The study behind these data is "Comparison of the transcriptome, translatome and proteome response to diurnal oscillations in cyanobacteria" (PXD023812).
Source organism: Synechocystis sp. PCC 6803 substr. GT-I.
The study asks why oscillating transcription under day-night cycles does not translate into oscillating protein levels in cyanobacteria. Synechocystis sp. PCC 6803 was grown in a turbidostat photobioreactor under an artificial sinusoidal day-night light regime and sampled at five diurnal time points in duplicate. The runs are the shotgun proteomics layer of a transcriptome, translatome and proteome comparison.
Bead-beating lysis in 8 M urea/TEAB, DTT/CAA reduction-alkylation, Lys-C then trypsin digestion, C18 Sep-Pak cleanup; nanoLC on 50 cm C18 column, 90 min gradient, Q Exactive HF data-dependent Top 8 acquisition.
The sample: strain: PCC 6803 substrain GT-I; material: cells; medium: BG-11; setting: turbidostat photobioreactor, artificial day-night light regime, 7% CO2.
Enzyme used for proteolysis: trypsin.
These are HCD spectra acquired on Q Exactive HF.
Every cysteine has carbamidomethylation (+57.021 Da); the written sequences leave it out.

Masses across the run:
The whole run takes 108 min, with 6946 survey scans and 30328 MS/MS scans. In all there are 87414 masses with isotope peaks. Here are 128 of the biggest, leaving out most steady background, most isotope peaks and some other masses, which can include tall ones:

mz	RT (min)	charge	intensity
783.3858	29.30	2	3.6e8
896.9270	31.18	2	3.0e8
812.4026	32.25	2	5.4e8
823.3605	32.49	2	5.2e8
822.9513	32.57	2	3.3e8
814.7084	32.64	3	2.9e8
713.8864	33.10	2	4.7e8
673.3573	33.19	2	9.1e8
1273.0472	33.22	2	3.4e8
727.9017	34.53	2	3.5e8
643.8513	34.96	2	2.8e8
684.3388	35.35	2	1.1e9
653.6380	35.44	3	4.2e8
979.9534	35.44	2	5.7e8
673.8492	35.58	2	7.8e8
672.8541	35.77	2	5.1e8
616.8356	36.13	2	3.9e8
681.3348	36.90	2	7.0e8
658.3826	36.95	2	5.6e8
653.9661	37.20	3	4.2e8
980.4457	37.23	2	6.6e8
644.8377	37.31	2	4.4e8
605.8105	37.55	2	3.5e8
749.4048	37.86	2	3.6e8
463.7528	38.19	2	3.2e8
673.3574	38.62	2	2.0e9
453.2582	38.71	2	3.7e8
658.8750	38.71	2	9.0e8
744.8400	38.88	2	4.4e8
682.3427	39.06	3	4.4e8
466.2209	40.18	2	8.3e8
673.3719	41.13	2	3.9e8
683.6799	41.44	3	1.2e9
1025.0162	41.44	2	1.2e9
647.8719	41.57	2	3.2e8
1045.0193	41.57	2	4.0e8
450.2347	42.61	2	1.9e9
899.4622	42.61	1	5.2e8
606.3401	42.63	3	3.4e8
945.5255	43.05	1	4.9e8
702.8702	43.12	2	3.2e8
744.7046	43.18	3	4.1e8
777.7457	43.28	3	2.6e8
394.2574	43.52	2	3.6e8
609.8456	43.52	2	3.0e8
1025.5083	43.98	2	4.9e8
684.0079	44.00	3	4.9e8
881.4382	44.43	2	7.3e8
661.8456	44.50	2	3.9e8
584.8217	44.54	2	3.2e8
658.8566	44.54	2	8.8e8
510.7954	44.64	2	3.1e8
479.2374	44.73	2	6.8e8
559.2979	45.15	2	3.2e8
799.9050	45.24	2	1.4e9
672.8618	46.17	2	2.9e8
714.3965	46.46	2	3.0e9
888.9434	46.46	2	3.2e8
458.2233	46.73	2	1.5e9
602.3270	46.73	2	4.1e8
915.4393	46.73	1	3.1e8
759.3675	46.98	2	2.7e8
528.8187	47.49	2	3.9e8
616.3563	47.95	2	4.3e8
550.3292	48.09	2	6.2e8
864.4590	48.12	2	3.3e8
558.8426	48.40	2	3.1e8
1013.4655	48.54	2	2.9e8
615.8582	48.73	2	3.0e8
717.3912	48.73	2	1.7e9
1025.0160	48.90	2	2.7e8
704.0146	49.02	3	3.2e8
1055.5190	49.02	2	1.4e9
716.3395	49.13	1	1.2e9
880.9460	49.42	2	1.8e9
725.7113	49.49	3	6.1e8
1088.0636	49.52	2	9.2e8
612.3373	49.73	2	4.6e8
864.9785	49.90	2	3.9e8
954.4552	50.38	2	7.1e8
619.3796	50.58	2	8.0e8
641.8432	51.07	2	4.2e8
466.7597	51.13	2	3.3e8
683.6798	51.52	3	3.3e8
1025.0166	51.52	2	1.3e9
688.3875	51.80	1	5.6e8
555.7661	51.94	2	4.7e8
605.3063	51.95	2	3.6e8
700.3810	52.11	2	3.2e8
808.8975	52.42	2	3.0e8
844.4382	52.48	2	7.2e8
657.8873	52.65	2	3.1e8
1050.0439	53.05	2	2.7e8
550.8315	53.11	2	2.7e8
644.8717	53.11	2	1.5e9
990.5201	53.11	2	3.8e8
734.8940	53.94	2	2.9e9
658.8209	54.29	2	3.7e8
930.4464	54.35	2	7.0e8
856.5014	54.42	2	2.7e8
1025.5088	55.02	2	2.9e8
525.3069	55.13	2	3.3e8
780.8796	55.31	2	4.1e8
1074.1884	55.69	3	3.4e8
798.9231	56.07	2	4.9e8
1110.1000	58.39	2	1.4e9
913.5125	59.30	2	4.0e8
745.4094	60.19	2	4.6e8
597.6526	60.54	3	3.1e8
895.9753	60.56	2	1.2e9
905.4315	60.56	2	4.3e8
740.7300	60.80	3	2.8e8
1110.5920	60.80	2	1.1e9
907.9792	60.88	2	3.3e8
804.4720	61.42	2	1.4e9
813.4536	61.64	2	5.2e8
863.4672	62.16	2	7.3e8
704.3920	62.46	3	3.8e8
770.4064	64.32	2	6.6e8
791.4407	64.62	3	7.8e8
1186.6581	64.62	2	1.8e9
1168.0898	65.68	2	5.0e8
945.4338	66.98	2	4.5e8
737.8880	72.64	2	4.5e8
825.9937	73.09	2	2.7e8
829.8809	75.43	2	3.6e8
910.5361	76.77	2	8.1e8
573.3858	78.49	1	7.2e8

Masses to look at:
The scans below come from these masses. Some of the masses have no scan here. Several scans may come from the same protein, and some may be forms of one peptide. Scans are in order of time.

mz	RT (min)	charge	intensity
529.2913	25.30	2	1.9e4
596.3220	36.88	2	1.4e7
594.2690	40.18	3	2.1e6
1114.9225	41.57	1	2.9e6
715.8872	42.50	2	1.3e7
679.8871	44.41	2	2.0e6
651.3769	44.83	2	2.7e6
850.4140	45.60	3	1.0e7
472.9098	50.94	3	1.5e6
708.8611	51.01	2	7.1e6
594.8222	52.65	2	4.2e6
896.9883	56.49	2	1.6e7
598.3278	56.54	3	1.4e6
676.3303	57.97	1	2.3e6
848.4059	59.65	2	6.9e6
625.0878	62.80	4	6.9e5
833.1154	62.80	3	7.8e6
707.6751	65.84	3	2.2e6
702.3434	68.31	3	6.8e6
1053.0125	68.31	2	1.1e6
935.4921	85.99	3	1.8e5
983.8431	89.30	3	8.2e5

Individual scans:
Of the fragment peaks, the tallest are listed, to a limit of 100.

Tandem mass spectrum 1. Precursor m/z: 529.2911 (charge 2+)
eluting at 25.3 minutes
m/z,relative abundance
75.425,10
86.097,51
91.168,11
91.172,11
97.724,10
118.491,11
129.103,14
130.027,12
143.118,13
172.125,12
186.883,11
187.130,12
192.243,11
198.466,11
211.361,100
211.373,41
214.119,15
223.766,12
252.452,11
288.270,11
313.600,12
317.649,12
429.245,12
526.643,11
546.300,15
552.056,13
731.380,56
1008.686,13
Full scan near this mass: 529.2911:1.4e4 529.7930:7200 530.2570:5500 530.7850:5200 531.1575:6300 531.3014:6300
Matches:
- GVGIGQGAVSGR	0.80
- other	0.20
Source protein: Pyruvate kinase 2 (pyk2, P73534), if the peptide is right
Fragment matches:
m/z 546.300: y6
m/z 731.380: y8
m/z 214.119: b3
m/z 129.103: a2
m/z 86.097: imm(L/I)

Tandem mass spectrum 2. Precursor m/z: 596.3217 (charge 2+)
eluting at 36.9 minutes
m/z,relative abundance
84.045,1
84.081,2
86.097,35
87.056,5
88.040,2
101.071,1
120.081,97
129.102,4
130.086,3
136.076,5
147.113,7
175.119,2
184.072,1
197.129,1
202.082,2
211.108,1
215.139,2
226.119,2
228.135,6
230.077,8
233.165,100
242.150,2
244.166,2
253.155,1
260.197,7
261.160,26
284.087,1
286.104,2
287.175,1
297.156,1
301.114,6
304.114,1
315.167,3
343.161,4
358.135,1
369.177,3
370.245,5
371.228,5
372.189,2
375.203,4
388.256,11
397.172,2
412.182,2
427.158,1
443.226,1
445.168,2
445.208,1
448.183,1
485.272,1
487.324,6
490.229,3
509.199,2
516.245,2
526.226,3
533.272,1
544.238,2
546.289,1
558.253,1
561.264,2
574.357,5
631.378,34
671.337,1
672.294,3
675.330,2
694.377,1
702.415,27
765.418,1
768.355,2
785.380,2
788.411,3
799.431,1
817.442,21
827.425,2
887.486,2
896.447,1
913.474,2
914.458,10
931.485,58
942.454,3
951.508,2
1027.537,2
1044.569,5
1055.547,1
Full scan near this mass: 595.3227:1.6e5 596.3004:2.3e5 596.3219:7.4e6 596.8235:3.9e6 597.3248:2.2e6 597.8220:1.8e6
Matches:
- FLNDAGSVQLK	0.99
Source protein: Pyruvate kinase 2 (pyk2, P73534)
Fragment matches:
m/z 147.113: y1
m/z 260.197: y2
m/z 388.256: y3
m/z 487.324: y4
m/z 574.357: y5
m/z 631.378: y6
m/z 702.415: y7
m/z 817.442: y8
m/z 931.485: y9
m/z 1044.569: y10
m/z 261.160: b2
m/z 375.203: b3
m/z 490.229: b4
m/z 561.264: b5
m/z 129.102: y1-H2O
m/z 130.086: y1-NH3
m/z 370.245: y3-H2O
m/z 371.228: y3-NH3
m/z 799.431: y8-H2O
m/z 913.474: y9-H2O
m/z 914.458: y9-NH3
m/z 544.238: b5-NH3
m/z 233.165: a2
m/z 533.272: a5
m/z 202.082: int ND-CO
m/z 228.135: int LN
m/z 230.077: int ND
m/z 242.150: int QL
m/z 297.156: int SVQ-H2O
m/z 301.114: int NDA
m/z 315.167: int SVQ
m/z 343.161: int LND
m/z 358.135: int NDAG
m/z 372.189: int GSVQ
m/z 84.045: imm(Q-NH3)
m/z 84.081: imm(K-NH3)
m/z 86.097: imm(L/I)
m/z 87.056: imm(N)
m/z 88.040: imm(D)
m/z 101.071: imm(Q)
m/z 120.081: imm(F)
Another precursor seems to contribute: SSEVLEEIER/2 at m/z 595.80, with y1 175.119, b3 304.114, y4 546.289, y5 675.330, y6 788.411, y7 887.486

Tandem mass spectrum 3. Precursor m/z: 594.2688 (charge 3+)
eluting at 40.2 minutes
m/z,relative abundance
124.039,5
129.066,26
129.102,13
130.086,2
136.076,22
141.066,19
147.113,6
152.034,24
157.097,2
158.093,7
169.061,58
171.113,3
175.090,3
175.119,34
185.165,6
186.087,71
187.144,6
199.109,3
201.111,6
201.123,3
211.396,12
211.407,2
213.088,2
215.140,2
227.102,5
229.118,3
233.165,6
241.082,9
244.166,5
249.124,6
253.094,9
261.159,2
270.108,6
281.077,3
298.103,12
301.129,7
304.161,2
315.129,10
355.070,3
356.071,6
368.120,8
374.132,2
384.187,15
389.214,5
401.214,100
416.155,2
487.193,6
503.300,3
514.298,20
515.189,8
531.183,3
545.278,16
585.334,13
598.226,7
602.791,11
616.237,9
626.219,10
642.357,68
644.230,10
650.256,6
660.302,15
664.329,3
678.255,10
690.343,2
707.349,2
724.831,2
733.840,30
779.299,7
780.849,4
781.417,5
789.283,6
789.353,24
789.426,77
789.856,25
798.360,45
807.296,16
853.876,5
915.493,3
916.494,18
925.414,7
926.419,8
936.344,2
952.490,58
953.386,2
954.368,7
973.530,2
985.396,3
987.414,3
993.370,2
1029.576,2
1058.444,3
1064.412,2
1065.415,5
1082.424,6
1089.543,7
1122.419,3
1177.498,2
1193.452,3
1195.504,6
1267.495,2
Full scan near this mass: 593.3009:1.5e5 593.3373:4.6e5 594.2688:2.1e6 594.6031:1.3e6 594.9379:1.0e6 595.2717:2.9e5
Matches:
- GQEFDDHYFGAIPER	0.99
Source protein: Glutamate--ammonia ligase (glnN, P77970)
Fragment matches:
m/z 175.119: y1
m/z 304.161: y2
m/z 401.214: y3
m/z 201.111: y3(2+)
m/z 514.298: y4
m/z 585.334: y5
m/z 642.357: y6
m/z 789.426: y7
m/z 952.490: y8
m/z 1089.543: y9
m/z 545.278: y9(2+)
m/z 602.791: y10(2+)
m/z 660.302: y11(2+)
m/z 733.840: y12(2+)
m/z 798.360: y13(2+)
m/z 186.087: b2
m/z 315.129: b3
m/z 1267.495: b11
m/z 384.187: y3-NH3
m/z 724.831: y12-H2O(2+)
m/z 789.353: y13-H2O(2+)
m/z 853.876: y14-NH3(2+)
m/z 169.061: b2-NH3
m/z 298.103: b3-NH3
m/z 1122.419: b9-NH3
m/z 158.093: a2
m/z 129.066: int GA
m/z 199.109: int PE-CO
m/z 227.102: int PE
m/z 253.094: int DH
m/z 301.129: int HY
m/z 368.120: int DDH
m/z 416.155: int DHY
m/z 515.189: int FDDH
m/z 531.183: int DDHY
m/z 136.076: imm(Y)
m/z 789.856: y13-H2O(2+) 13C

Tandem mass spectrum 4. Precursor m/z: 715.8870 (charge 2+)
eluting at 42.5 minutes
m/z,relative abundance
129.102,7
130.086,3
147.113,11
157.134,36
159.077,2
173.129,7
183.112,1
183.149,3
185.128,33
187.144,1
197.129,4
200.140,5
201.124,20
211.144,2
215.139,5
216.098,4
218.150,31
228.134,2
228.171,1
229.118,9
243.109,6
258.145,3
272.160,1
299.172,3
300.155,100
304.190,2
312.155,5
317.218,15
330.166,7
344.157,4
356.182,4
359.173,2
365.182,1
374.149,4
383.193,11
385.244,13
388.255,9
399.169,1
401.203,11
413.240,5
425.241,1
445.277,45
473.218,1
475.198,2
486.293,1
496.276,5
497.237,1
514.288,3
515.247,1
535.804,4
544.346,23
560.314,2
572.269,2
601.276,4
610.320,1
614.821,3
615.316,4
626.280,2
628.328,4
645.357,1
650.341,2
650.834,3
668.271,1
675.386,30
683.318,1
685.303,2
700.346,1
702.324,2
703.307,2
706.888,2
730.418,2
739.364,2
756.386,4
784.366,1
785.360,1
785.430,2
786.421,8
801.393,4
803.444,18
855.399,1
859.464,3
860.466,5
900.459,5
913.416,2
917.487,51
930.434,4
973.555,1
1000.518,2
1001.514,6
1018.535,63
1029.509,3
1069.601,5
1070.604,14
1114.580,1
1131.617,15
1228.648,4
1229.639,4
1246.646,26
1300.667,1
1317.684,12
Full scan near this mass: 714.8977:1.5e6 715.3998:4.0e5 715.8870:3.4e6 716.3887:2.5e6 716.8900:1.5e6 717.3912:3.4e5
Matches:
- IADLTNQMVGAVAK	0.99
Source protein: Glutamate--ammonia ligase (glnN, P77970)
Fragment matches:
m/z 147.113: y1
m/z 218.150: y2
m/z 317.218: y3
m/z 388.255: y4
m/z 445.277: y5
m/z 544.346: y6
m/z 675.386: y7
m/z 803.444: y8
m/z 917.487: y9
m/z 1018.535: y10
m/z 1131.617: y11
m/z 1246.646: y12
m/z 1317.684: y13
m/z 185.128: b2
m/z 300.155: b3
m/z 413.240: b4
m/z 514.288: b5
m/z 628.328: b6
m/z 756.386: b7
m/z 129.102: y1-H2O
m/z 130.086: y1-NH3
m/z 200.140: y2-H2O
m/z 201.124: y2-NH3
m/z 786.421: y8-NH3
m/z 900.459: y9-NH3
m/z 1000.518: y10-H2O
m/z 1001.514: y10-NH3
m/z 614.821: y12-H2O(2+)
m/z 615.316: y12-NH3(2+)
m/z 1300.667: y13-NH3
m/z 650.341: y13-H2O(2+)
m/z 650.834: y13-NH3(2+)
m/z 496.276: b5-H2O
m/z 610.320: b6-H2O
m/z 739.364: b7-NH3
m/z 157.134: a2
m/z 272.160: a3
m/z 385.244: a4
m/z 486.293: a5
m/z 706.888: prec-H2O(2+)
m/z 187.144: int LT-CO
m/z 197.129: int LT-H2O
m/z 215.139: int LT
m/z 216.098: int TN
m/z 228.134: int VGA
m/z 229.118: int DL
m/z 243.109: int NQ
m/z 299.172: int GAVA
m/z 312.155: int DLT-H2O
m/z 330.166: int DLT
m/z 344.157: int TNQ
m/z 359.173: int QMV
m/z 374.149: int NQM
m/z 401.203: int ADLT
m/z 473.218: int NQMV
m/z 475.198: int TNQM
Another precursor seems to contribute: SLGTPIEAVAQSVR/2 at m/z 714.40, with b3 258.145, y5 560.314, y7 730.418, y8 859.464, y10 1069.601

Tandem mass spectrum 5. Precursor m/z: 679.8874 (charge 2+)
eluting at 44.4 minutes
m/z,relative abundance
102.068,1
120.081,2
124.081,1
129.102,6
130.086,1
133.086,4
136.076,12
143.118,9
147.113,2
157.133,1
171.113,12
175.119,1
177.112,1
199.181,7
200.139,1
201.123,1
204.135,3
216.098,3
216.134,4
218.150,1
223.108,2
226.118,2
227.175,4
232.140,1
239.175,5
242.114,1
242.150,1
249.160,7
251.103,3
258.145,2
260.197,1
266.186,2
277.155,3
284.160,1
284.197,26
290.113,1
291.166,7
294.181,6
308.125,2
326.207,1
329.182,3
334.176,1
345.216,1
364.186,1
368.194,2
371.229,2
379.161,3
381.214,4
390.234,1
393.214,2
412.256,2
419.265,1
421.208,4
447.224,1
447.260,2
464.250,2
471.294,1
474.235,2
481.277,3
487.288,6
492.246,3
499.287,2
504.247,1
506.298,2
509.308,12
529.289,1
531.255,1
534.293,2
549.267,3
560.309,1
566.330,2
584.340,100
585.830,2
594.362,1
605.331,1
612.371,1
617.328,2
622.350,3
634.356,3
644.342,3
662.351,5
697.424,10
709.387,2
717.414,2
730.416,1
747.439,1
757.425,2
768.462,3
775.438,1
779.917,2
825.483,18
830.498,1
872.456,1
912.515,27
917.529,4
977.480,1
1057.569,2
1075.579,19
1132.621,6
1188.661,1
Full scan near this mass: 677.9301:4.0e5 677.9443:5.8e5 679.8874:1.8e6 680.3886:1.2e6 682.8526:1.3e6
Matches:
- GLIYSGALPPVSKG	0.99
Source protein: Pyruvate kinase 2 (pyk2, P73534)
Fragment matches:
m/z 204.135: y2
m/z 291.166: y3
m/z 390.234: y4
m/z 487.288: y5
m/z 584.340: y6
m/z 697.424: y7
m/z 768.462: y8
m/z 825.483: y9
m/z 912.515: y10
m/z 1075.579: y11
m/z 1188.661: y12
m/z 171.113: b2
m/z 284.197: b3
m/z 447.260: b4
m/z 534.293: b5
m/z 662.351: b7
m/z 775.438: b8
m/z 566.330: y6-H2O
m/z 1057.569: y11-H2O
m/z 529.289: y11-H2O(2+)
m/z 585.830: y12-H2O(2+)
m/z 266.186: b3-H2O
m/z 644.342: b7-H2O
m/z 757.425: b8-H2O
m/z 143.118: a2
m/z 419.265: a4
m/z 506.298: a5
m/z 634.356: a7
m/z 747.439: a8
m/z 199.181: int LI-CO
m/z 216.098: int SGA
m/z 216.134: int SK
m/z 223.108: int YS-CO
m/z 227.175: int LI
m/z 242.150: int GAL
m/z 249.160: int IY-CO
m/z 251.103: int YS
m/z 277.155: int IY
m/z 284.160: int PVS
m/z 290.113: int YSG-H2O
m/z 294.181: int PPV
m/z 308.125: int YSG
m/z 329.182: int SGAL
m/z 364.186: int IYS
m/z 379.161: int YSGA
m/z 381.214: int PPVS
m/z 412.256: int PVSK
m/z 421.208: int IYSG
m/z 509.308: int PPVSK
m/z 136.076: imm(Y)

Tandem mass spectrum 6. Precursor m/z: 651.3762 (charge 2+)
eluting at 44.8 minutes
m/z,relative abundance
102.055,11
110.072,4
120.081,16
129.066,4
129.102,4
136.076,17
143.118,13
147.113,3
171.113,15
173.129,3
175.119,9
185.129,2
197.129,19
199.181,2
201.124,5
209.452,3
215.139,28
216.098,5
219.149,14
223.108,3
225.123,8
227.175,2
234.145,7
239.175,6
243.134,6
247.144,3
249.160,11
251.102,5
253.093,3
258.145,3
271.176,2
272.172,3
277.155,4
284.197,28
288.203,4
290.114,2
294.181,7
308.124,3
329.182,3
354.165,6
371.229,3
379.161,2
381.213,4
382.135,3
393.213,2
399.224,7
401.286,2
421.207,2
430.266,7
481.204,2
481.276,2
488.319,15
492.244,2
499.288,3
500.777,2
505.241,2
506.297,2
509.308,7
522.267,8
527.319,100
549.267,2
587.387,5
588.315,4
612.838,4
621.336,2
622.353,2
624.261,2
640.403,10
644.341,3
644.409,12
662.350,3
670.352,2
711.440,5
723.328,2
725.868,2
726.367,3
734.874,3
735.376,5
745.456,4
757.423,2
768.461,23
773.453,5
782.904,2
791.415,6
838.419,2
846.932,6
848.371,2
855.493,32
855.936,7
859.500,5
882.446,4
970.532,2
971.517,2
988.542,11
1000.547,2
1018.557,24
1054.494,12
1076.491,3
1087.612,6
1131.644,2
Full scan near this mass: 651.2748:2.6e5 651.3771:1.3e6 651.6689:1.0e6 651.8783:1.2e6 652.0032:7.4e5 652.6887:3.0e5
Against scan 5, the neutral mass is about 57.02 Da lighter. Recurring here: scan 5's b2, b3 and b7. Shifted by that mass: scan 5's y2 to 147.113 (y1 here), y3 to 234.145 (y2 here), y5 to 430.266 (y4 here), y6 to 527.319 (y5 here), y7 to 640.403 (y6 here).
Matches:
- GLIYSGALPPVSK	0.99
Source protein: Pyruvate kinase 2 (pyk2, P73534)
Fragment matches:
m/z 147.113: y1
m/z 234.145: y2
m/z 430.266: y4
m/z 527.319: y5
m/z 640.403: y6
m/z 711.440: y7
m/z 768.461: y8
m/z 855.493: y9
m/z 1018.557: y10
m/z 1131.644: y11
m/z 171.113: b2
m/z 284.197: b3
m/z 662.350: b7
m/z 129.102: y1-H2O
m/z 509.308: y5-H2O
m/z 1000.547: y10-H2O
m/z 500.777: y10-H2O(2+)
m/z 644.341: b7-H2O
m/z 757.423: b8-H2O
m/z 143.118: a2
m/z 129.066: int GA
m/z 185.129: int AL
m/z 197.129: int PV
m/z 199.181: int LI-CO
m/z 216.098: int SGA
m/z 223.108: int YS-CO
m/z 227.175: int LI
m/z 249.160: int IY-CO
m/z 251.102: int YS
m/z 277.155: int IY
m/z 290.114: int YSG-H2O
m/z 294.181: int PPV
m/z 308.124: int YSG
m/z 329.182: int SGAL
m/z 379.161: int YSGA
m/z 381.213: int PPVS
m/z 421.207: int IYSG
m/z 136.076: imm(Y)

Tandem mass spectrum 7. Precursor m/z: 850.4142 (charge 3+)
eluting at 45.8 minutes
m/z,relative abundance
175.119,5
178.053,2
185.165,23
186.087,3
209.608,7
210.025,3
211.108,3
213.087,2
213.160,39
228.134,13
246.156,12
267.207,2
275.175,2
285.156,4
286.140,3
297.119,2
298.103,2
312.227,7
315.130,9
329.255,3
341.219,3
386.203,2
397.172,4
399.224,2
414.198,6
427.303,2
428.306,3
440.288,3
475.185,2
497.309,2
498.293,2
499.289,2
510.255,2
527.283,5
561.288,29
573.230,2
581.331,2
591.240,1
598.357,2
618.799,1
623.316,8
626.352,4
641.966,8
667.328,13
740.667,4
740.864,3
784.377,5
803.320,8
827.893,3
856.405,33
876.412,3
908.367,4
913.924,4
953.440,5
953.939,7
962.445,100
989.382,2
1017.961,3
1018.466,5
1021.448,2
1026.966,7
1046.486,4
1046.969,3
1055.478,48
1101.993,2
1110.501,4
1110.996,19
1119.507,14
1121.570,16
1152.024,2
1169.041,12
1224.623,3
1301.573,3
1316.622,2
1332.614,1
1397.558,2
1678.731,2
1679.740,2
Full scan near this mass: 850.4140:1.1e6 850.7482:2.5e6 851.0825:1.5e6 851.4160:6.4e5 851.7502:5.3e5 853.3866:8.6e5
Matches:
- VLVQGEPDGSSFPN(+0.98)GGIRDTFEAR	0.99
Source protein: Glutamate--ammonia ligase (glnN, P77970)
Fragment matches:
m/z 175.119: y1
m/z 246.156: y2
m/z 623.316: y5
m/z 1121.570: y10
m/z 561.288: y10(2+)
m/z 618.799: y11(2+)
m/z 667.328: y12(2+)
m/z 740.864: y13(2+)
m/z 784.377: y14(2+)
m/z 827.893: y15(2+)
m/z 856.405: y16(2+)
m/z 913.924: y17(2+)
m/z 962.445: y18(2+)
m/z 1026.966: y19(2+)
m/z 1055.478: y20(2+)
m/z 1119.507: y21(2+)
m/z 1169.041: y22(2+)
m/z 213.160: b2
m/z 312.227: b3
m/z 440.288: b4
m/z 497.309: b5
m/z 626.352: b6
m/z 1316.622: y12-NH3
m/z 953.440: y18-H2O(2+)
m/z 953.939: y18-NH3(2+)
m/z 1017.961: y19-H2O(2+)
m/z 1046.969: y20-NH3(2+)
m/z 1110.501: y21-H2O(2+)
m/z 1110.996: y21-NH3(2+)
m/z 185.165: a2
m/z 598.357: a6
m/z 186.087: int QG
m/z 213.087: int PD
m/z 228.134: int VQ
m/z 285.156: int VQG
m/z 297.119: int QGE-H2O
m/z 315.130: int QGE
m/z 341.219: int LVQ
m/z 414.198: int VQGE
m/z 591.240: int PDGSSF
m/z 1018.466: y19-H2O(2+) 13C

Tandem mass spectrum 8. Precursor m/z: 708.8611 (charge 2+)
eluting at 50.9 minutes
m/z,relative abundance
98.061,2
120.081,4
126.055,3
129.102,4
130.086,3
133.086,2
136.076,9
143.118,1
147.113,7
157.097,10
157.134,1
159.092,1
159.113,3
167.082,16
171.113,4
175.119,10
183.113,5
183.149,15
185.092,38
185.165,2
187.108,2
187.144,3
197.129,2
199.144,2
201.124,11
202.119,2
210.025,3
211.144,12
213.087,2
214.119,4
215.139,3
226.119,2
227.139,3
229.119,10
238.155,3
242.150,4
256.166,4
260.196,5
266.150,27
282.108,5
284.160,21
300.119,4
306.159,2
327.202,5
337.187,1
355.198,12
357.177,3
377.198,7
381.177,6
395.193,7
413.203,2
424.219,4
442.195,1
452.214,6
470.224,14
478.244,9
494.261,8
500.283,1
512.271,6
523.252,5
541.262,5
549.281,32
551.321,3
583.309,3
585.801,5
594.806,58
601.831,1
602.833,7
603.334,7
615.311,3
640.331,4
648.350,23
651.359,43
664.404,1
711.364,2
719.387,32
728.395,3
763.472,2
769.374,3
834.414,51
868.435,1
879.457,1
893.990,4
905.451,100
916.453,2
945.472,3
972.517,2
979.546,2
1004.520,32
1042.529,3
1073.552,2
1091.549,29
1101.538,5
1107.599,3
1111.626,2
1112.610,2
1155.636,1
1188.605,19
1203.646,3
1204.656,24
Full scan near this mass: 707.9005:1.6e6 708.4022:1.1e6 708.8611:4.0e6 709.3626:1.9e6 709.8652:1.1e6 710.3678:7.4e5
Matches:
- LDPSVADAVATAMR	0.99
Source protein: Glutamate--ammonia ligase (glnN, P77970)
Fragment matches:
m/z 175.119: y1
m/z 306.159: y2
m/z 377.198: y3
m/z 478.244: y4
m/z 549.281: y5
m/z 648.350: y6
m/z 719.387: y7
m/z 834.414: y8
m/z 905.451: y9
m/z 1004.520: y10
m/z 1091.549: y11
m/z 1188.605: y12
m/z 594.806: y12(2+)
m/z 229.119: b2
m/z 413.203: b4
m/z 512.271: b5
m/z 583.309: b6
m/z 769.374: b8
m/z 868.435: b9
m/z 585.801: y12-H2O(2+)
m/z 395.193: b4-H2O
m/z 494.261: b5-H2O
m/z 201.124: a2
m/z 143.118: int VA-CO
m/z 157.097: int PS-CO
m/z 159.113: int SV-CO
m/z 167.082: int PS-H2O
m/z 171.113: int VA
m/z 185.092: int PS
m/z 187.108: int SV
m/z 213.087: int DP
m/z 242.150: int AVA
m/z 266.150: int PSV-H2O
m/z 282.108: int DPS-H2O
m/z 284.160: int PSV
m/z 300.119: int DPS
m/z 355.198: int PSVA
m/z 357.177: int VADA
m/z 470.224: int PSVAD
m/z 541.262: int PSVADA
Another precursor seems to contribute: IPPGATDVLGAYIK/2 at m/z 707.90, with y1 147.113, b2 211.144, y2 260.196, y5 551.321, y6 664.404, y7 763.472, y9 979.546, y11 1107.599, y12 1204.656

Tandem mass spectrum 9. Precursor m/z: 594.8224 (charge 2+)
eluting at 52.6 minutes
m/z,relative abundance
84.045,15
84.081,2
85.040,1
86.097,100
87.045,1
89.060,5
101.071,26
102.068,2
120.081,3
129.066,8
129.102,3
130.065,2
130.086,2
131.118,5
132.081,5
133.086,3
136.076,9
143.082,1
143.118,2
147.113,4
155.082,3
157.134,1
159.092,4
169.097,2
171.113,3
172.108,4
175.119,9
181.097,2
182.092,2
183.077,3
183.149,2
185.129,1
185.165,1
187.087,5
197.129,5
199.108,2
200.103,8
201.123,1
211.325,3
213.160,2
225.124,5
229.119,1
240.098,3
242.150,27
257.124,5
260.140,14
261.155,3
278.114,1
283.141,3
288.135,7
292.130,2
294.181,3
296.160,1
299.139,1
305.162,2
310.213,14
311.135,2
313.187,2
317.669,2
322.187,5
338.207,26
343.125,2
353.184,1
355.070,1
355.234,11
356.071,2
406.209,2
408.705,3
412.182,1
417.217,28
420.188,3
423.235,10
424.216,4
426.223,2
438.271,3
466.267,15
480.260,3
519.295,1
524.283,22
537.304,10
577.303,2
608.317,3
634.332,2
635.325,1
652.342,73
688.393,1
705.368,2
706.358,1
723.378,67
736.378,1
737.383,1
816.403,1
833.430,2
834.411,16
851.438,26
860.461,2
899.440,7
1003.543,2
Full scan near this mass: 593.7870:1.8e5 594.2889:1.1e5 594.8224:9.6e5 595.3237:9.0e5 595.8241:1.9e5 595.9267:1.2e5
Matches:
- (-17.03)-QLIQAGATTFR	0.99
Source protein: Pyruvate kinase 2 (pyk2, P73534)
Fragment matches:
m/z 175.119: y1
m/z 322.187: y2
m/z 423.235: y3
m/z 524.283: y4
m/z 652.342: y6
m/z 723.378: y7
m/z 851.438: y8
m/z 426.223: y8(2+)
m/z 225.124: b2
m/z 338.207: b3
m/z 466.267: b4
m/z 537.304: b5
m/z 305.162: y2-NH3
m/z 406.209: y3-NH3
m/z 634.332: y6-H2O
m/z 317.669: y6-H2O(2+)
m/z 705.368: y7-H2O
m/z 706.358: y7-NH3
m/z 353.184: y7-H2O(2+)
m/z 833.430: y8-H2O
m/z 834.411: y8-NH3
m/z 417.217: y8-H2O(2+)
m/z 519.295: b5-H2O
m/z 577.303: b6-NH3
m/z 84.045: a1
m/z 197.129: a2
m/z 310.213: a3
m/z 438.271: a4
m/z 129.066: int AG
m/z 172.108: int QA-CO
m/z 200.103: int QA
m/z 242.150: int IQ
m/z 257.124: int QAG
m/z 313.187: int IQA
m/z 355.234: int LIQ
m/z 86.097: imm(L/I)
m/z 101.071: imm(Q)
m/z 120.081: imm(F)

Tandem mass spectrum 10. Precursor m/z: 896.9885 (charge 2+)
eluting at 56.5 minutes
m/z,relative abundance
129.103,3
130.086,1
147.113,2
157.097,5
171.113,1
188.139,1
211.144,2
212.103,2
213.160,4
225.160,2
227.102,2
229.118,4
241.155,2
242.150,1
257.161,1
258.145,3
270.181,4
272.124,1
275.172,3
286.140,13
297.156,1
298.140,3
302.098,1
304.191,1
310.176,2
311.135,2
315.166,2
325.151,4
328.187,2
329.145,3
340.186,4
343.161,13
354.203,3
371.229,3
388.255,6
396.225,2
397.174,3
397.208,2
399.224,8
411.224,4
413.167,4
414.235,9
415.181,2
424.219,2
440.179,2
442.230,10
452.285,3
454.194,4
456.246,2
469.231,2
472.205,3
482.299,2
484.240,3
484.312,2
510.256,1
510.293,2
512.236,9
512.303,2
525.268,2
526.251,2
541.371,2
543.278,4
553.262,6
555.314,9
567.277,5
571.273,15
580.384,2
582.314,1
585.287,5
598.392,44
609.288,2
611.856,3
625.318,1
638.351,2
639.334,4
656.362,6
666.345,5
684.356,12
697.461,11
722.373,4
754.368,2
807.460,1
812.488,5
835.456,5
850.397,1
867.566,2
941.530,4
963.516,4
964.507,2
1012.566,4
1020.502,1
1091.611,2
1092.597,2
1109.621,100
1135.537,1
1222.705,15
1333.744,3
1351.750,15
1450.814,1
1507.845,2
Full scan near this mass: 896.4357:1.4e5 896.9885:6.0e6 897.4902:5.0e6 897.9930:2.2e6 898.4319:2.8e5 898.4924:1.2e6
Matches:
- GDLGVELPAEDVPILQK	0.99
Source protein: Pyruvate kinase 2 (pyk2, P73534)
Fragment matches:
m/z 147.113: y1
m/z 275.172: y2
m/z 388.255: y3
m/z 598.392: y5
m/z 697.461: y6
m/z 812.488: y7
m/z 941.530: y8
m/z 1012.566: y9
m/z 1109.621: y10
m/z 555.314: y10(2+)
m/z 1222.705: y11
m/z 611.856: y11(2+)
m/z 1351.750: y12
m/z 1450.814: y13
m/z 1507.845: y14
m/z 286.140: b3
m/z 343.161: b4
m/z 442.230: b5
m/z 571.273: b6
m/z 684.356: b7
m/z 129.103: y1-H2O
m/z 130.086: y1-NH3
m/z 257.161: y2-H2O
m/z 371.229: y3-NH3
m/z 484.312: y4-NH3
m/z 1091.611: y10-H2O
m/z 1092.597: y10-NH3
m/z 1333.744: y12-H2O
m/z 325.151: b4-H2O
m/z 424.219: b5-H2O
m/z 553.262: b6-H2O
m/z 666.345: b7-H2O
m/z 258.145: a3
m/z 315.166: a4
m/z 414.235: a5
m/z 543.278: a6
m/z 656.362: a7
m/z 157.097: int GV
m/z 171.113: int LG
m/z 211.144: int LP
m/z 229.118: int DL
m/z 242.150: int LQ
m/z 270.181: int LGV
m/z 298.140: int PAE
m/z 340.186: int ELP
m/z 399.224: int LGVE
m/z 411.224: int ELPA
m/z 413.167: int PAED
m/z 415.181: int AEDV
m/z 452.285: int PILQ
m/z 512.236: int PAEDV
m/z 609.288: int PAEDVP

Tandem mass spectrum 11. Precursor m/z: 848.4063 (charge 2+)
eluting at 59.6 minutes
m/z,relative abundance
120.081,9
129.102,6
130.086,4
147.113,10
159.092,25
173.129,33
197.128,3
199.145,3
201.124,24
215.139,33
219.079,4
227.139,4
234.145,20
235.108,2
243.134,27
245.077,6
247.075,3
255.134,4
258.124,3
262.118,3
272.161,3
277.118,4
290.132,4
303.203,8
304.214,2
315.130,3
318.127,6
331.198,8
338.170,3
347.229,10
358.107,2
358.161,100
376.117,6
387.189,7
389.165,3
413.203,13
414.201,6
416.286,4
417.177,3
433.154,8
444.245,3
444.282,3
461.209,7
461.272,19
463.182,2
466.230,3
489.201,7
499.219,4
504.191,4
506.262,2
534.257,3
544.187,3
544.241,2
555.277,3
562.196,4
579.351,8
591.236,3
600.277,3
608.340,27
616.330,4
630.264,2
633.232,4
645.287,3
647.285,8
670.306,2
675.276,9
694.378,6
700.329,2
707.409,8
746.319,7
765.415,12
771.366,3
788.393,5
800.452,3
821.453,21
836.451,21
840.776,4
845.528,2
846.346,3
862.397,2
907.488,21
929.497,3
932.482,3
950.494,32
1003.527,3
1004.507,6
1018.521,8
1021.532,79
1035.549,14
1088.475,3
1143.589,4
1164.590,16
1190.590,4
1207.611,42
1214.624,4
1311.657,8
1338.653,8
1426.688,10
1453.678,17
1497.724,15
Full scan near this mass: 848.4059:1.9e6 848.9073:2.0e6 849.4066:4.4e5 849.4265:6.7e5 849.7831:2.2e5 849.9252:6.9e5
Matches:
- LEDMWAENVFNLSK	0.99
Source protein: Glutamate--ammonia ligase (glnN, P77970)
Fragment matches:
m/z 147.113: y1
m/z 234.145: y2
m/z 347.229: y3
m/z 461.272: y4
m/z 608.340: y5
m/z 707.409: y6
m/z 821.453: y7
m/z 950.494: y8
m/z 1021.532: y9
m/z 1207.611: y10
m/z 1338.653: y11
m/z 1453.678: y12
m/z 243.134: b2
m/z 358.161: b3
m/z 489.201: b4
m/z 675.276: b5
m/z 746.319: b6
m/z 1088.475: b9
m/z 129.102: y1-H2O
m/z 130.086: y1-NH3
m/z 444.245: y4-NH3
m/z 932.482: y8-H2O
m/z 1003.527: y9-H2O
m/z 1004.507: y9-NH3
m/z 1190.590: y10-NH3
m/z 215.139: a2
m/z 461.209: a4
m/z 647.285: a5
m/z 173.129: int LS-CO
m/z 201.124: int LS
m/z 219.079: int DM-CO
m/z 245.077: int ED
m/z 247.075: int DM
m/z 258.124: int WA
m/z 262.118: int FN
m/z 290.132: int MW-CO
m/z 315.130: int AEN
m/z 318.127: int MW
m/z 358.107: int EDM-H2O
m/z 376.117: int EDM
m/z 389.165: int MWA
m/z 414.201: int AENV
m/z 433.154: int DMW
m/z 504.191: int DMWA
m/z 562.196: int EDMW
m/z 120.081: imm(F)
m/z 159.092: imm(W)

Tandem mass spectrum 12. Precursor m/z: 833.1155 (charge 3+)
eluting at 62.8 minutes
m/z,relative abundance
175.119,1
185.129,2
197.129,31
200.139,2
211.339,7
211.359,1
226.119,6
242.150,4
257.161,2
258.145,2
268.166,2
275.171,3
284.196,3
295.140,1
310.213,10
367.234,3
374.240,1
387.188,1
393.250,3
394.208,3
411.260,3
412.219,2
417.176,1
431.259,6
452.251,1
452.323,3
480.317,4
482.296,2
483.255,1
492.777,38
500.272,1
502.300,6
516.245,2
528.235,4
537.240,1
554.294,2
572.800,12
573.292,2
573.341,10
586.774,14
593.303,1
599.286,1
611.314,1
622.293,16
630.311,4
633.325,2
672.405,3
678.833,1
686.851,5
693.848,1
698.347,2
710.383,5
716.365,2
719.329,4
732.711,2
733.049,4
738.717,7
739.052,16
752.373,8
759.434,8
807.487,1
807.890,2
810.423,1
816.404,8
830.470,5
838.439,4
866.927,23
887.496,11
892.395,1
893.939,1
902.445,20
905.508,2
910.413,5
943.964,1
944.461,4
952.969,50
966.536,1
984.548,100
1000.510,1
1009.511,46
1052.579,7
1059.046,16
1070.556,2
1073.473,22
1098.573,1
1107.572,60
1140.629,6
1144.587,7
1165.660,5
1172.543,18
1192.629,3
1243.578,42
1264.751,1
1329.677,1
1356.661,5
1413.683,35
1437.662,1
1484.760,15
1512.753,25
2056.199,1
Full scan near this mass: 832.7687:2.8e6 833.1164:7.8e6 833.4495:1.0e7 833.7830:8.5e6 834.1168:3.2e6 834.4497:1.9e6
Matches:
- LGIPVITATQMLDSMVNSPRPTR	0.99
Source protein: Pyruvate kinase 2 (pyk2, P73534)
Fragment matches:
m/z 175.119: y1
m/z 1144.587: y10
m/z 572.800: y10(2+)
m/z 630.311: y11(2+)
m/z 686.851: y12(2+)
m/z 752.373: y13(2+)
m/z 816.404: y14(2+)
m/z 866.927: y15(2+)
m/z 902.445: y16(2+)
m/z 952.969: y17(2+)
m/z 1009.511: y18(2+)
m/z 1059.046: y19(2+)
m/z 1107.572: y20(2+)
m/z 738.717: y20(3+)
m/z 1192.629: y22(2+)
m/z 284.196: b3
m/z 480.317: b5
m/z 810.423: y7-NH3
m/z 807.890: y14-NH3(2+)
m/z 893.939: y16-NH3(2+)
m/z 943.964: y17-H2O(2+)
m/z 944.461: y17-NH3(2+)
m/z 1000.510: y18-H2O(2+)
m/z 1098.573: y20-H2O(2+)
m/z 452.323: a5
m/z 268.166: int GIP
m/z 310.213: int IPV
m/z 367.234: int GIPV
m/z 411.260: int PVIT
m/z 482.296: int PVITA
m/z 739.052: y20(3+) 13C

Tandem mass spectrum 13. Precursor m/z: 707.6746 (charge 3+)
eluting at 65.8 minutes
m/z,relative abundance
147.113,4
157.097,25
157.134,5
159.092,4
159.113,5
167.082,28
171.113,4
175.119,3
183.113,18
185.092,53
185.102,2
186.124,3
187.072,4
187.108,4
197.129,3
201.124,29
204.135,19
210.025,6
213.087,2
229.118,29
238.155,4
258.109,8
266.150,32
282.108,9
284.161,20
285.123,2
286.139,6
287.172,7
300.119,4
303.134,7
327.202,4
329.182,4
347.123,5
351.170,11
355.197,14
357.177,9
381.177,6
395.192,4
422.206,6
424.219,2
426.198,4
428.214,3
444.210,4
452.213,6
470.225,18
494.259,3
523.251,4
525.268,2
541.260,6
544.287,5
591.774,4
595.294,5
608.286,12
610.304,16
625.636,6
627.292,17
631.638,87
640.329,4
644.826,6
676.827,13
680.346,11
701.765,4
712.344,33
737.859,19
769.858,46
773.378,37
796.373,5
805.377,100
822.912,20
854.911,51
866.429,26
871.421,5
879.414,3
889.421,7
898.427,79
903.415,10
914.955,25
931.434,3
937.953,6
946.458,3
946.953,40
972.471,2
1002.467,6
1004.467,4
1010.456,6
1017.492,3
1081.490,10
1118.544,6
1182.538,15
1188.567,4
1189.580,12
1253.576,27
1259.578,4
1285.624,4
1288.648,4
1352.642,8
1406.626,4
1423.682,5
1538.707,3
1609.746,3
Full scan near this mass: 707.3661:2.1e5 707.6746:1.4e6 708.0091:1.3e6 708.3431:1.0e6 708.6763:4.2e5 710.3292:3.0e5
Compared with scan 8, the neutral mass is about 704.29 Da heavier. The peaks in common include that scan's b2. Shifted by that mass: scan 8's y1 to 879.414 (y7 here), y2 to 1010.456 (y8 here), y3 to 1081.490 (y9 here), y4 to 1182.538 (y10 here), y5 to 1253.576 (y11 here).
Matches:
- LDPSVADAVATAMRDWAM(+15.99)GK	0.99
Source protein: Glutamate--ammonia ligase (glnN, P77970)
Fragment matches:
m/z 147.113: y1
m/z 204.135: y2
m/z 351.170: y3
m/z 422.206: y4
m/z 608.286: y5
m/z 879.414: y7
m/z 1010.456: y8
m/z 1081.490: y9
m/z 1182.538: y10
m/z 591.774: y10(2+)
m/z 1253.576: y11
m/z 627.292: y11(2+)
m/z 1352.642: y12
m/z 676.827: y12(2+)
m/z 1423.682: y13
m/z 712.344: y13(2+)
m/z 1538.707: y14
m/z 769.858: y14(2+)
m/z 1609.746: y15
m/z 805.377: y15(2+)
m/z 854.911: y16(2+)
m/z 898.427: y17(2+)
m/z 946.953: y18(2+)
m/z 631.638: y18(3+)
m/z 1004.467: y19(2+)
m/z 229.118: b2
m/z 186.124: y2-H2O
m/z 187.108: y2-NH3
m/z 287.172: y3-CH4SO
m/z 544.287: y5-CH4SO
m/z 946.458: y8-CH4SO
m/z 1017.492: y9-CH4SO
m/z 1118.544: y10-CH4SO
m/z 1189.580: y11-CH4SO
m/z 595.294: y11-CH4SO(2+)
m/z 1288.648: y12-CH4SO
m/z 644.826: y12-CH4SO(2+)
m/z 680.346: y13-CH4SO(2+)
m/z 737.859: y14-CH4SO(2+)
m/z 773.378: y15-CH4SO(2+)
m/z 796.373: y15-H2O(2+)
m/z 822.912: y16-CH4SO(2+)
m/z 866.429: y17-CH4SO(2+)
m/z 889.421: y17-H2O(2+)
m/z 914.955: y18-CH4SO(2+)
m/z 937.953: y18-H2O(2+)
m/z 972.471: y19-CH4SO(2+)
m/z 395.192: b4-H2O
m/z 494.259: b5-H2O
m/z 201.124: a2
m/z 157.097: int PS-CO
m/z 167.082: int PS-H2O
m/z 171.113: int VA
m/z 185.092: int PS
m/z 187.072: int AD
m/z 213.087: int DP
m/z 258.109: int ADA
m/z 266.150: int PSV-H2O
m/z 282.108: int DPS-H2O
m/z 284.161: int PSV
m/z 286.139: int VAD
m/z 300.119: int DPS
m/z 355.197: int PSVA
m/z 357.177: int VADA
m/z 470.225: int PSVAD
m/z 541.260: int PSVADA
m/z 159.092: imm(W)

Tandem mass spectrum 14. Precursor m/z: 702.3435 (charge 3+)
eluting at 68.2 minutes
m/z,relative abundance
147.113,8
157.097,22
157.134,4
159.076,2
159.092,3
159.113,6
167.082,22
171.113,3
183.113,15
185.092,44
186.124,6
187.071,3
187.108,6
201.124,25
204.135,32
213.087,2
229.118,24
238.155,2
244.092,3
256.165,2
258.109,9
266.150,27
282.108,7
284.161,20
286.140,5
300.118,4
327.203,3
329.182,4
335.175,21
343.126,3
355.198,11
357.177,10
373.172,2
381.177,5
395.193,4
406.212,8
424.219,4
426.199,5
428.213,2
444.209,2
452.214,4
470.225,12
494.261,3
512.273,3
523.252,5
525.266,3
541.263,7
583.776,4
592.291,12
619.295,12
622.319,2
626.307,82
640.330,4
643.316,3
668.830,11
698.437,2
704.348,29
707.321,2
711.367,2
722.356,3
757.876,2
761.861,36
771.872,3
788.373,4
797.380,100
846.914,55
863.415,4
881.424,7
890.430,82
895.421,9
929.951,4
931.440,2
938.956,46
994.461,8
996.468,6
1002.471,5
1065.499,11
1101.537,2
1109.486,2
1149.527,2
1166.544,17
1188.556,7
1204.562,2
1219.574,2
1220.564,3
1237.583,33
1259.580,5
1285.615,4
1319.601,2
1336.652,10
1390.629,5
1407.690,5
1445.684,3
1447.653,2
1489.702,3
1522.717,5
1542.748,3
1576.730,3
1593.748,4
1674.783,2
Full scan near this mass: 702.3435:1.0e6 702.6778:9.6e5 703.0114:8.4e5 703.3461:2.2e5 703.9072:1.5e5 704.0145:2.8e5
Compared with scan 13, the neutral mass is about 15.99 Da lighter. The peaks in common include scan 13's b2, y1 and y2. Shifted by that mass: that scan's y3 to 335.175, y4 to 406.212, y5 to 592.291, y7 to 863.415, y8 to 994.461.
Matches:
- LDPSVADAVATAMRDWAMGK	0.99
Source protein: Glutamate--ammonia ligase (glnN, P77970)
Fragment matches:
m/z 147.113: y1
m/z 204.135: y2
m/z 335.175: y3
m/z 406.212: y4
m/z 592.291: y5
m/z 707.321: y6
m/z 863.415: y7
m/z 994.461: y8
m/z 1065.499: y9
m/z 1166.544: y10
m/z 583.776: y10(2+)
m/z 1237.583: y11
m/z 619.295: y11(2+)
m/z 1336.652: y12
m/z 668.830: y12(2+)
m/z 1407.690: y13
m/z 704.348: y13(2+)
m/z 1522.717: y14
m/z 761.861: y14(2+)
m/z 1593.748: y15
m/z 797.380: y15(2+)
m/z 846.914: y16(2+)
m/z 890.430: y17(2+)
m/z 938.956: y18(2+)
m/z 626.307: y18(3+)
m/z 996.468: y19(2+)
m/z 229.118: b2
m/z 512.273: b5
m/z 186.124: y2-H2O
m/z 187.108: y2-NH3
m/z 1149.527: y10-NH3
m/z 1219.574: y11-H2O
m/z 1220.564: y11-NH3
m/z 1576.730: y15-NH3
m/z 788.373: y15-H2O(2+)
m/z 881.424: y17-H2O(2+)
m/z 929.951: y18-H2O(2+)
m/z 395.193: b4-H2O
m/z 494.261: b5-H2O
m/z 201.124: a2
m/z 157.097: int PS-CO
m/z 159.076: int AD-CO
m/z 167.082: int PS-H2O
m/z 171.113: int VA
m/z 185.092: int PS
m/z 187.071: int AD
m/z 213.087: int DP
m/z 258.109: int ADA
m/z 266.150: int PSV-H2O
m/z 282.108: int DPS-H2O
m/z 284.161: int PSV
m/z 286.140: int VAD
m/z 300.118: int DPS
m/z 355.198: int PSVA
m/z 357.177: int VADA
m/z 373.172: int SVAD
m/z 470.225: int PSVAD
m/z 541.263: int PSVADA
m/z 159.092: imm(W)

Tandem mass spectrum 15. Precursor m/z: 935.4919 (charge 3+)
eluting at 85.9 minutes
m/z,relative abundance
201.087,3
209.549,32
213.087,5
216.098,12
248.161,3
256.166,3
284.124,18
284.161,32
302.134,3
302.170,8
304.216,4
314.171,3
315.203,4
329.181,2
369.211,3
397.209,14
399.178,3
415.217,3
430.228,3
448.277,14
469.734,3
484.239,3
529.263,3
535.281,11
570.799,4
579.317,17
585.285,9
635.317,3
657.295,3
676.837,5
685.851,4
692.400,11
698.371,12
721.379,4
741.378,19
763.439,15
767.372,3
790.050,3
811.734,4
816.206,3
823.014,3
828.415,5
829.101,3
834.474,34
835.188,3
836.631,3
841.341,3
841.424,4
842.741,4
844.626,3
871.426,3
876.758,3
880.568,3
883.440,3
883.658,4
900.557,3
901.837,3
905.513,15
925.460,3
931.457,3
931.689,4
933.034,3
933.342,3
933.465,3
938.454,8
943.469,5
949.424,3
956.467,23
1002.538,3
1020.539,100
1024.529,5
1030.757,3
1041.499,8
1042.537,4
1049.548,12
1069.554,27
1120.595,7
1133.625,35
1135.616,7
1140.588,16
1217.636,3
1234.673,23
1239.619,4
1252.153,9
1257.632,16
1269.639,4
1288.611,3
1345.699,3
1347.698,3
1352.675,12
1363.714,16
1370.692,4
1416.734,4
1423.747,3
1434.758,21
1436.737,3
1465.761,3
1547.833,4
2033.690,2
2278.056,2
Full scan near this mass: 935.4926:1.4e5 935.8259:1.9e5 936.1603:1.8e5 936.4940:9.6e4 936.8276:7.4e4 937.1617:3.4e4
Matches:
- TSIPN(+0.98)AISSAVSQIAETLN(+0.98)AAAIMSLTK	0.95
Source protein: Pyruvate kinase 2 (pyk2, P73534)
Fragment matches:
m/z 248.161: y2
m/z 448.277: y4
m/z 579.317: y5
m/z 692.400: y6
m/z 763.439: y7
m/z 834.474: y8
m/z 905.513: y9
m/z 1020.539: y10
m/z 1133.625: y11
m/z 1234.673: y12
m/z 1363.714: y13
m/z 1434.758: y14
m/z 1547.833: y15
m/z 1252.153: y25(2+)
m/z 302.170: b3
m/z 585.285: b6
m/z 698.371: b7
m/z 943.469: b10
m/z 1042.537: b11
m/z 1257.632: b13
m/z 1002.538: y10-H2O
m/z 1217.636: y12-NH3
m/z 1345.699: y13-H2O
m/z 1416.734: y14-H2O
m/z 284.161: b3-H2O
m/z 925.460: b10-H2O
m/z 1024.529: b11-H2O
m/z 1239.619: b13-H2O
m/z 1423.747: b15-H2O
m/z 201.087: int AE
m/z 213.087: int PN(+0.98)
m/z 216.098: int SQ
m/z 256.166: int AAI
m/z 284.124: int PN(+0.98)A
m/z 302.134: int AET
m/z 314.171: int IAE
m/z 329.181: int SQI
m/z 397.209: int IPN(+0.98)A
m/z 415.217: int IAET
m/z 484.239: int PN(+0.98)AIS

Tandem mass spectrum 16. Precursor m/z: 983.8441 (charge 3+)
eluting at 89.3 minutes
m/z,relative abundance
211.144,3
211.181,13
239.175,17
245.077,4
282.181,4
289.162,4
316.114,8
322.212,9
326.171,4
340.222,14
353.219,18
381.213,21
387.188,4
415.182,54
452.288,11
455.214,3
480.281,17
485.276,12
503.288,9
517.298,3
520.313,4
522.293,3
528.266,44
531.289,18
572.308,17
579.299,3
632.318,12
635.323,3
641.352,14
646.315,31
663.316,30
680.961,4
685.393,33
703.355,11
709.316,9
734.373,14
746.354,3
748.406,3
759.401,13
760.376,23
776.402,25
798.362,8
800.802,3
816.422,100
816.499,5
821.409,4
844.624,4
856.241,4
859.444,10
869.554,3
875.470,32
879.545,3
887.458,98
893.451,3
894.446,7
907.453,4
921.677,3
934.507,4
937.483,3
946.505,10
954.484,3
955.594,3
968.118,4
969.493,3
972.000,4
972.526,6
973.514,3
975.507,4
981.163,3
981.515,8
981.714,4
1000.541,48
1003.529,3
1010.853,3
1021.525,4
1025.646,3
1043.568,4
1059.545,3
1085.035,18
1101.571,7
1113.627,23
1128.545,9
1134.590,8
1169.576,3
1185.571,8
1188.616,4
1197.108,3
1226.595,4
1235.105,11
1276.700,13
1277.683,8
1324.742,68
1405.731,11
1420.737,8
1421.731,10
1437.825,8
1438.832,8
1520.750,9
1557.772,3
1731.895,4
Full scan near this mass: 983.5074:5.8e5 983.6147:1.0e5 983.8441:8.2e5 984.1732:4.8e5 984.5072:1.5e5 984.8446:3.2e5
Matches:
- LGANEAPPAIMSVYLGTQLEEVFEQIK isolated at M+2	0.45
- other	0.55
Source protein: Glutamate--ammonia ligase (glnN, P77970), if the peptide is right
Fragment matches:
m/z 517.298: y4
m/z 1021.525: y8
m/z 1134.590: y9
m/z 1420.737: y12
m/z 821.409: b9
m/z 934.507: b10
m/z 1003.529: y8-H2O
m/z 635.323: b7-H2O
m/z 1421.731: y12 13C

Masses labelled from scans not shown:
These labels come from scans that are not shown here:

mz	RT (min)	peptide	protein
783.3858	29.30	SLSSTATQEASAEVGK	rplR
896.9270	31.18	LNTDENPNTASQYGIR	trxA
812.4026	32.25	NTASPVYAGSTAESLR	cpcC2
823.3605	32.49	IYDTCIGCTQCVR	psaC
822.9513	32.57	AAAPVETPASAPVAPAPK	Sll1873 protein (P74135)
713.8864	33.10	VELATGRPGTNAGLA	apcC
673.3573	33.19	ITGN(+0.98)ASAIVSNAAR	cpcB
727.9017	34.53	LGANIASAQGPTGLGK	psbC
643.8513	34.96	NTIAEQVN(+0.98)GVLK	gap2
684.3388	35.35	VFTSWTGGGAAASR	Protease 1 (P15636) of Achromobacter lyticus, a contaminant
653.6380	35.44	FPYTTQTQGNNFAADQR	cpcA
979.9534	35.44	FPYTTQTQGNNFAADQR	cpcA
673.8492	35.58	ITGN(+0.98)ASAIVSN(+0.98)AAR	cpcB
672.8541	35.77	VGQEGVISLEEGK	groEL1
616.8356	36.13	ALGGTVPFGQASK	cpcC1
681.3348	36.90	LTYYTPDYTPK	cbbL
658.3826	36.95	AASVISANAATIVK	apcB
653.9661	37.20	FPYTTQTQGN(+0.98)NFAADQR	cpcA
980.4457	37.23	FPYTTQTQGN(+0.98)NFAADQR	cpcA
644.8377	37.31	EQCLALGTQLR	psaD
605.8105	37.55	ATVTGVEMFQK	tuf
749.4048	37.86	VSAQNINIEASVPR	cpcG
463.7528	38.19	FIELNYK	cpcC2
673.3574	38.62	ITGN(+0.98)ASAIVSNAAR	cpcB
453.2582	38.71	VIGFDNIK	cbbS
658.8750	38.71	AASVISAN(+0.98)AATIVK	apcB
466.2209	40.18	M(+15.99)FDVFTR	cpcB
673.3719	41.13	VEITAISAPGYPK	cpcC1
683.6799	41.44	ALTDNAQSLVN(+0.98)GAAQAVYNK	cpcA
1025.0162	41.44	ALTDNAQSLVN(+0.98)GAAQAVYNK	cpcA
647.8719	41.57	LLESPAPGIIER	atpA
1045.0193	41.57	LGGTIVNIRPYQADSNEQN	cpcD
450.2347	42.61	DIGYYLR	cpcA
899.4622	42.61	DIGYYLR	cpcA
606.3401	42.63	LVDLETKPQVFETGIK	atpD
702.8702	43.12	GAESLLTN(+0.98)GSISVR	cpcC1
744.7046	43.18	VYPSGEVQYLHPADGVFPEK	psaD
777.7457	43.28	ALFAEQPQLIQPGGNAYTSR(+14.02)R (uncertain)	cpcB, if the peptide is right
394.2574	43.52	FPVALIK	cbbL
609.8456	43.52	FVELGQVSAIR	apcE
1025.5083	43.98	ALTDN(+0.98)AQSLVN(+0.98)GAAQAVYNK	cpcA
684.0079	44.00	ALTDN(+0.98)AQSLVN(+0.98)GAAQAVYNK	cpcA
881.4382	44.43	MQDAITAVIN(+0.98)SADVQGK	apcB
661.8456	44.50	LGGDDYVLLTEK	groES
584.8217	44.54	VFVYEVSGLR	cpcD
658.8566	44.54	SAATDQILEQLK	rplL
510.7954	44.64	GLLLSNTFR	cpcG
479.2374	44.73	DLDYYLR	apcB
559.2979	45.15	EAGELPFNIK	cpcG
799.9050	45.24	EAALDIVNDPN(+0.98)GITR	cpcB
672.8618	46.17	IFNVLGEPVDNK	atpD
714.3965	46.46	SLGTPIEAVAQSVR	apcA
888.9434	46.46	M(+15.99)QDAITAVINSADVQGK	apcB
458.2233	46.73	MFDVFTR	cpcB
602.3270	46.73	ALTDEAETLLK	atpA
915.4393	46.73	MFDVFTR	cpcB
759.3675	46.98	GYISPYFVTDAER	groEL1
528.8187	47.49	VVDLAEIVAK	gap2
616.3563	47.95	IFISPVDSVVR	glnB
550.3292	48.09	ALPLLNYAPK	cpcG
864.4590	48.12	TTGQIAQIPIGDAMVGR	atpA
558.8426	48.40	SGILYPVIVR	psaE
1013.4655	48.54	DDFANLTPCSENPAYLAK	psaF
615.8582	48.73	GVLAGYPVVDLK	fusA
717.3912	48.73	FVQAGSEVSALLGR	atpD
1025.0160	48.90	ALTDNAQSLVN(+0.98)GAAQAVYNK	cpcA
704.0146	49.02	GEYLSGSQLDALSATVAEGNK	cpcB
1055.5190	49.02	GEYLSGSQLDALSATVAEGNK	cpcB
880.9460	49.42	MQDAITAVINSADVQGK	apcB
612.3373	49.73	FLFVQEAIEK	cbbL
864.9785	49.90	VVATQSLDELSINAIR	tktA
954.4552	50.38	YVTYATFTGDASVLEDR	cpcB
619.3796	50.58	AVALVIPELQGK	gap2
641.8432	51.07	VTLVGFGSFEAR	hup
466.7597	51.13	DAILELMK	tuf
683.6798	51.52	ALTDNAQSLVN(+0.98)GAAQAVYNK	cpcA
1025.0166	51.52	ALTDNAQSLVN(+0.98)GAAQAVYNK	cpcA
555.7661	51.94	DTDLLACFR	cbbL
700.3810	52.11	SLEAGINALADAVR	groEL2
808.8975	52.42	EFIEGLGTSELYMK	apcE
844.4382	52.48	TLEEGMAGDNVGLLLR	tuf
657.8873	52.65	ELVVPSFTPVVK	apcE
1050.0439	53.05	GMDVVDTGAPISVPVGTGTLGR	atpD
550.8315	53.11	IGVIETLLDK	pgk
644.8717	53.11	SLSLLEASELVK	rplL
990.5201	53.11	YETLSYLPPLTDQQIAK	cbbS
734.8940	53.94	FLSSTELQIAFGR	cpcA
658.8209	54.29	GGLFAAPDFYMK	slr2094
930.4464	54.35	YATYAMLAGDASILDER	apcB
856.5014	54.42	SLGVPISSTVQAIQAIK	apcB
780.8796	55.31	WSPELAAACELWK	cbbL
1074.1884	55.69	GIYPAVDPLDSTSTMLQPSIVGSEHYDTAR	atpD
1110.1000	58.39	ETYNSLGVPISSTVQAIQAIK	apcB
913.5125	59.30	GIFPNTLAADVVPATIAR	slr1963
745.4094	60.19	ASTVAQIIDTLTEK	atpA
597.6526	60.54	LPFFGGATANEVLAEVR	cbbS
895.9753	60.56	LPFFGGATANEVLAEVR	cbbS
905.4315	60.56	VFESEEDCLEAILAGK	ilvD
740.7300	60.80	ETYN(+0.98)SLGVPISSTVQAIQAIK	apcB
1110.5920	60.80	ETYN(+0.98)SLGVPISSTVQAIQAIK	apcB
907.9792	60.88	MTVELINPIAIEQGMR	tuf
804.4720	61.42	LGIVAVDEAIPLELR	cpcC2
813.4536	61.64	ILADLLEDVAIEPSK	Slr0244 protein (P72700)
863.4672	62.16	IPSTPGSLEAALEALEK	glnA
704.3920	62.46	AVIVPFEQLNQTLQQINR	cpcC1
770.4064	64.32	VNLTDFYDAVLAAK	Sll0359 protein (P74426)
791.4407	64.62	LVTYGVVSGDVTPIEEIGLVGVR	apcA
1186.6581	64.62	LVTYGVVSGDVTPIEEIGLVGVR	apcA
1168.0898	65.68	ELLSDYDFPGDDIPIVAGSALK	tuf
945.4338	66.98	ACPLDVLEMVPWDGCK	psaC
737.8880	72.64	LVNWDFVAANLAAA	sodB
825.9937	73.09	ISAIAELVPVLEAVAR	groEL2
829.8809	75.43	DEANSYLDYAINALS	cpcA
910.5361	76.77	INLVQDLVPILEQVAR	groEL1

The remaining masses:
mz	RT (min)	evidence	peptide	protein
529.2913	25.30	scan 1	GVGIGQGAVSGR (uncertain)	pyk2, if the peptide is right
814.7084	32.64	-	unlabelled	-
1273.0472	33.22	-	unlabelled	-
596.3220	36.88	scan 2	FLNDAGSVQLK	pyk2
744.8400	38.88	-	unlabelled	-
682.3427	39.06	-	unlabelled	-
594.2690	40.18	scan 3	GQEFDDHYFGAIPER	glnN
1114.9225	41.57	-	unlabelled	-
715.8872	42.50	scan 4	IADLTNQMVGAVAK	glnN
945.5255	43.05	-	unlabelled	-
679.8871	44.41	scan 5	GLIYSGALPPVSKG	pyk2
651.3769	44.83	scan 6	GLIYSGALPPVSK	pyk2
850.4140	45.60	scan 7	VLVQGEPDGSSFPN(+0.98)GGIRDTFEAR	glnN
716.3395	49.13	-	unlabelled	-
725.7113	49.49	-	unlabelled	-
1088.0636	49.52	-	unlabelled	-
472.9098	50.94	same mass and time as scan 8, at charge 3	LDPSVADAVATAMR	glnN
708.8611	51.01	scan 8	LDPSVADAVATAMR	glnN
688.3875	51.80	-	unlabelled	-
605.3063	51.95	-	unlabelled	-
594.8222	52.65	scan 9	(-17.03)-QLIQAGATTFR	pyk2
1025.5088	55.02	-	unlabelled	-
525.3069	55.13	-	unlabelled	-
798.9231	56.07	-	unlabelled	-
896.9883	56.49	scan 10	GDLGVELPAEDVPILQK	pyk2
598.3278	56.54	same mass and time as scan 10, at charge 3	GDLGVELPAEDVPILQK	pyk2
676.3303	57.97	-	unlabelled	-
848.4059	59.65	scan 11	LEDMWAENVFNLSK	glnN
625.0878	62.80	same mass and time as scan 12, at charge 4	LGIPVITATQMLDSMVNSPRPTR	pyk2
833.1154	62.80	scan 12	LGIPVITATQMLDSMVNSPRPTR	pyk2
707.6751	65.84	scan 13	LDPSVADAVATAMRDWAM(+15.99)GK	glnN
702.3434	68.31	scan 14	LDPSVADAVATAMRDWAMGK	glnN
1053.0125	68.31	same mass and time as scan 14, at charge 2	LDPSVADAVATAMRDWAMGK	glnN
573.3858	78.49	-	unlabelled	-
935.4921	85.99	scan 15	TSIPN(+0.98)AISSAVSQIAETLN(+0.98)AAAIMSLTK	pyk2
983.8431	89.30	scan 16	LGANEAPPAIMSVYLGTQLEEVFEQIK isolated at M+2 (only a guess)	glnN, if the peptide is right

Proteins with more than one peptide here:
- Scans 2, 5, 6, 9, 10, 12 and 15: 7 peptides of Pyruvate kinase 2 (pyk2, P73534). These scans cover residues 28-38, 83-93, 252-268, 277-299, 357-384 and 578-591 of its 591 residues. Scan 1 may belong here too.
- Scans 3, 4, 7, 8, 11, 13 and 14: 6 peptides of Glutamate--ammonia ligase (glnN, P77970). These scans cover residues 28-41, 64-83, 123-146, 253-267 and 652-665 of its 724 residues. Scan 16 may belong here too.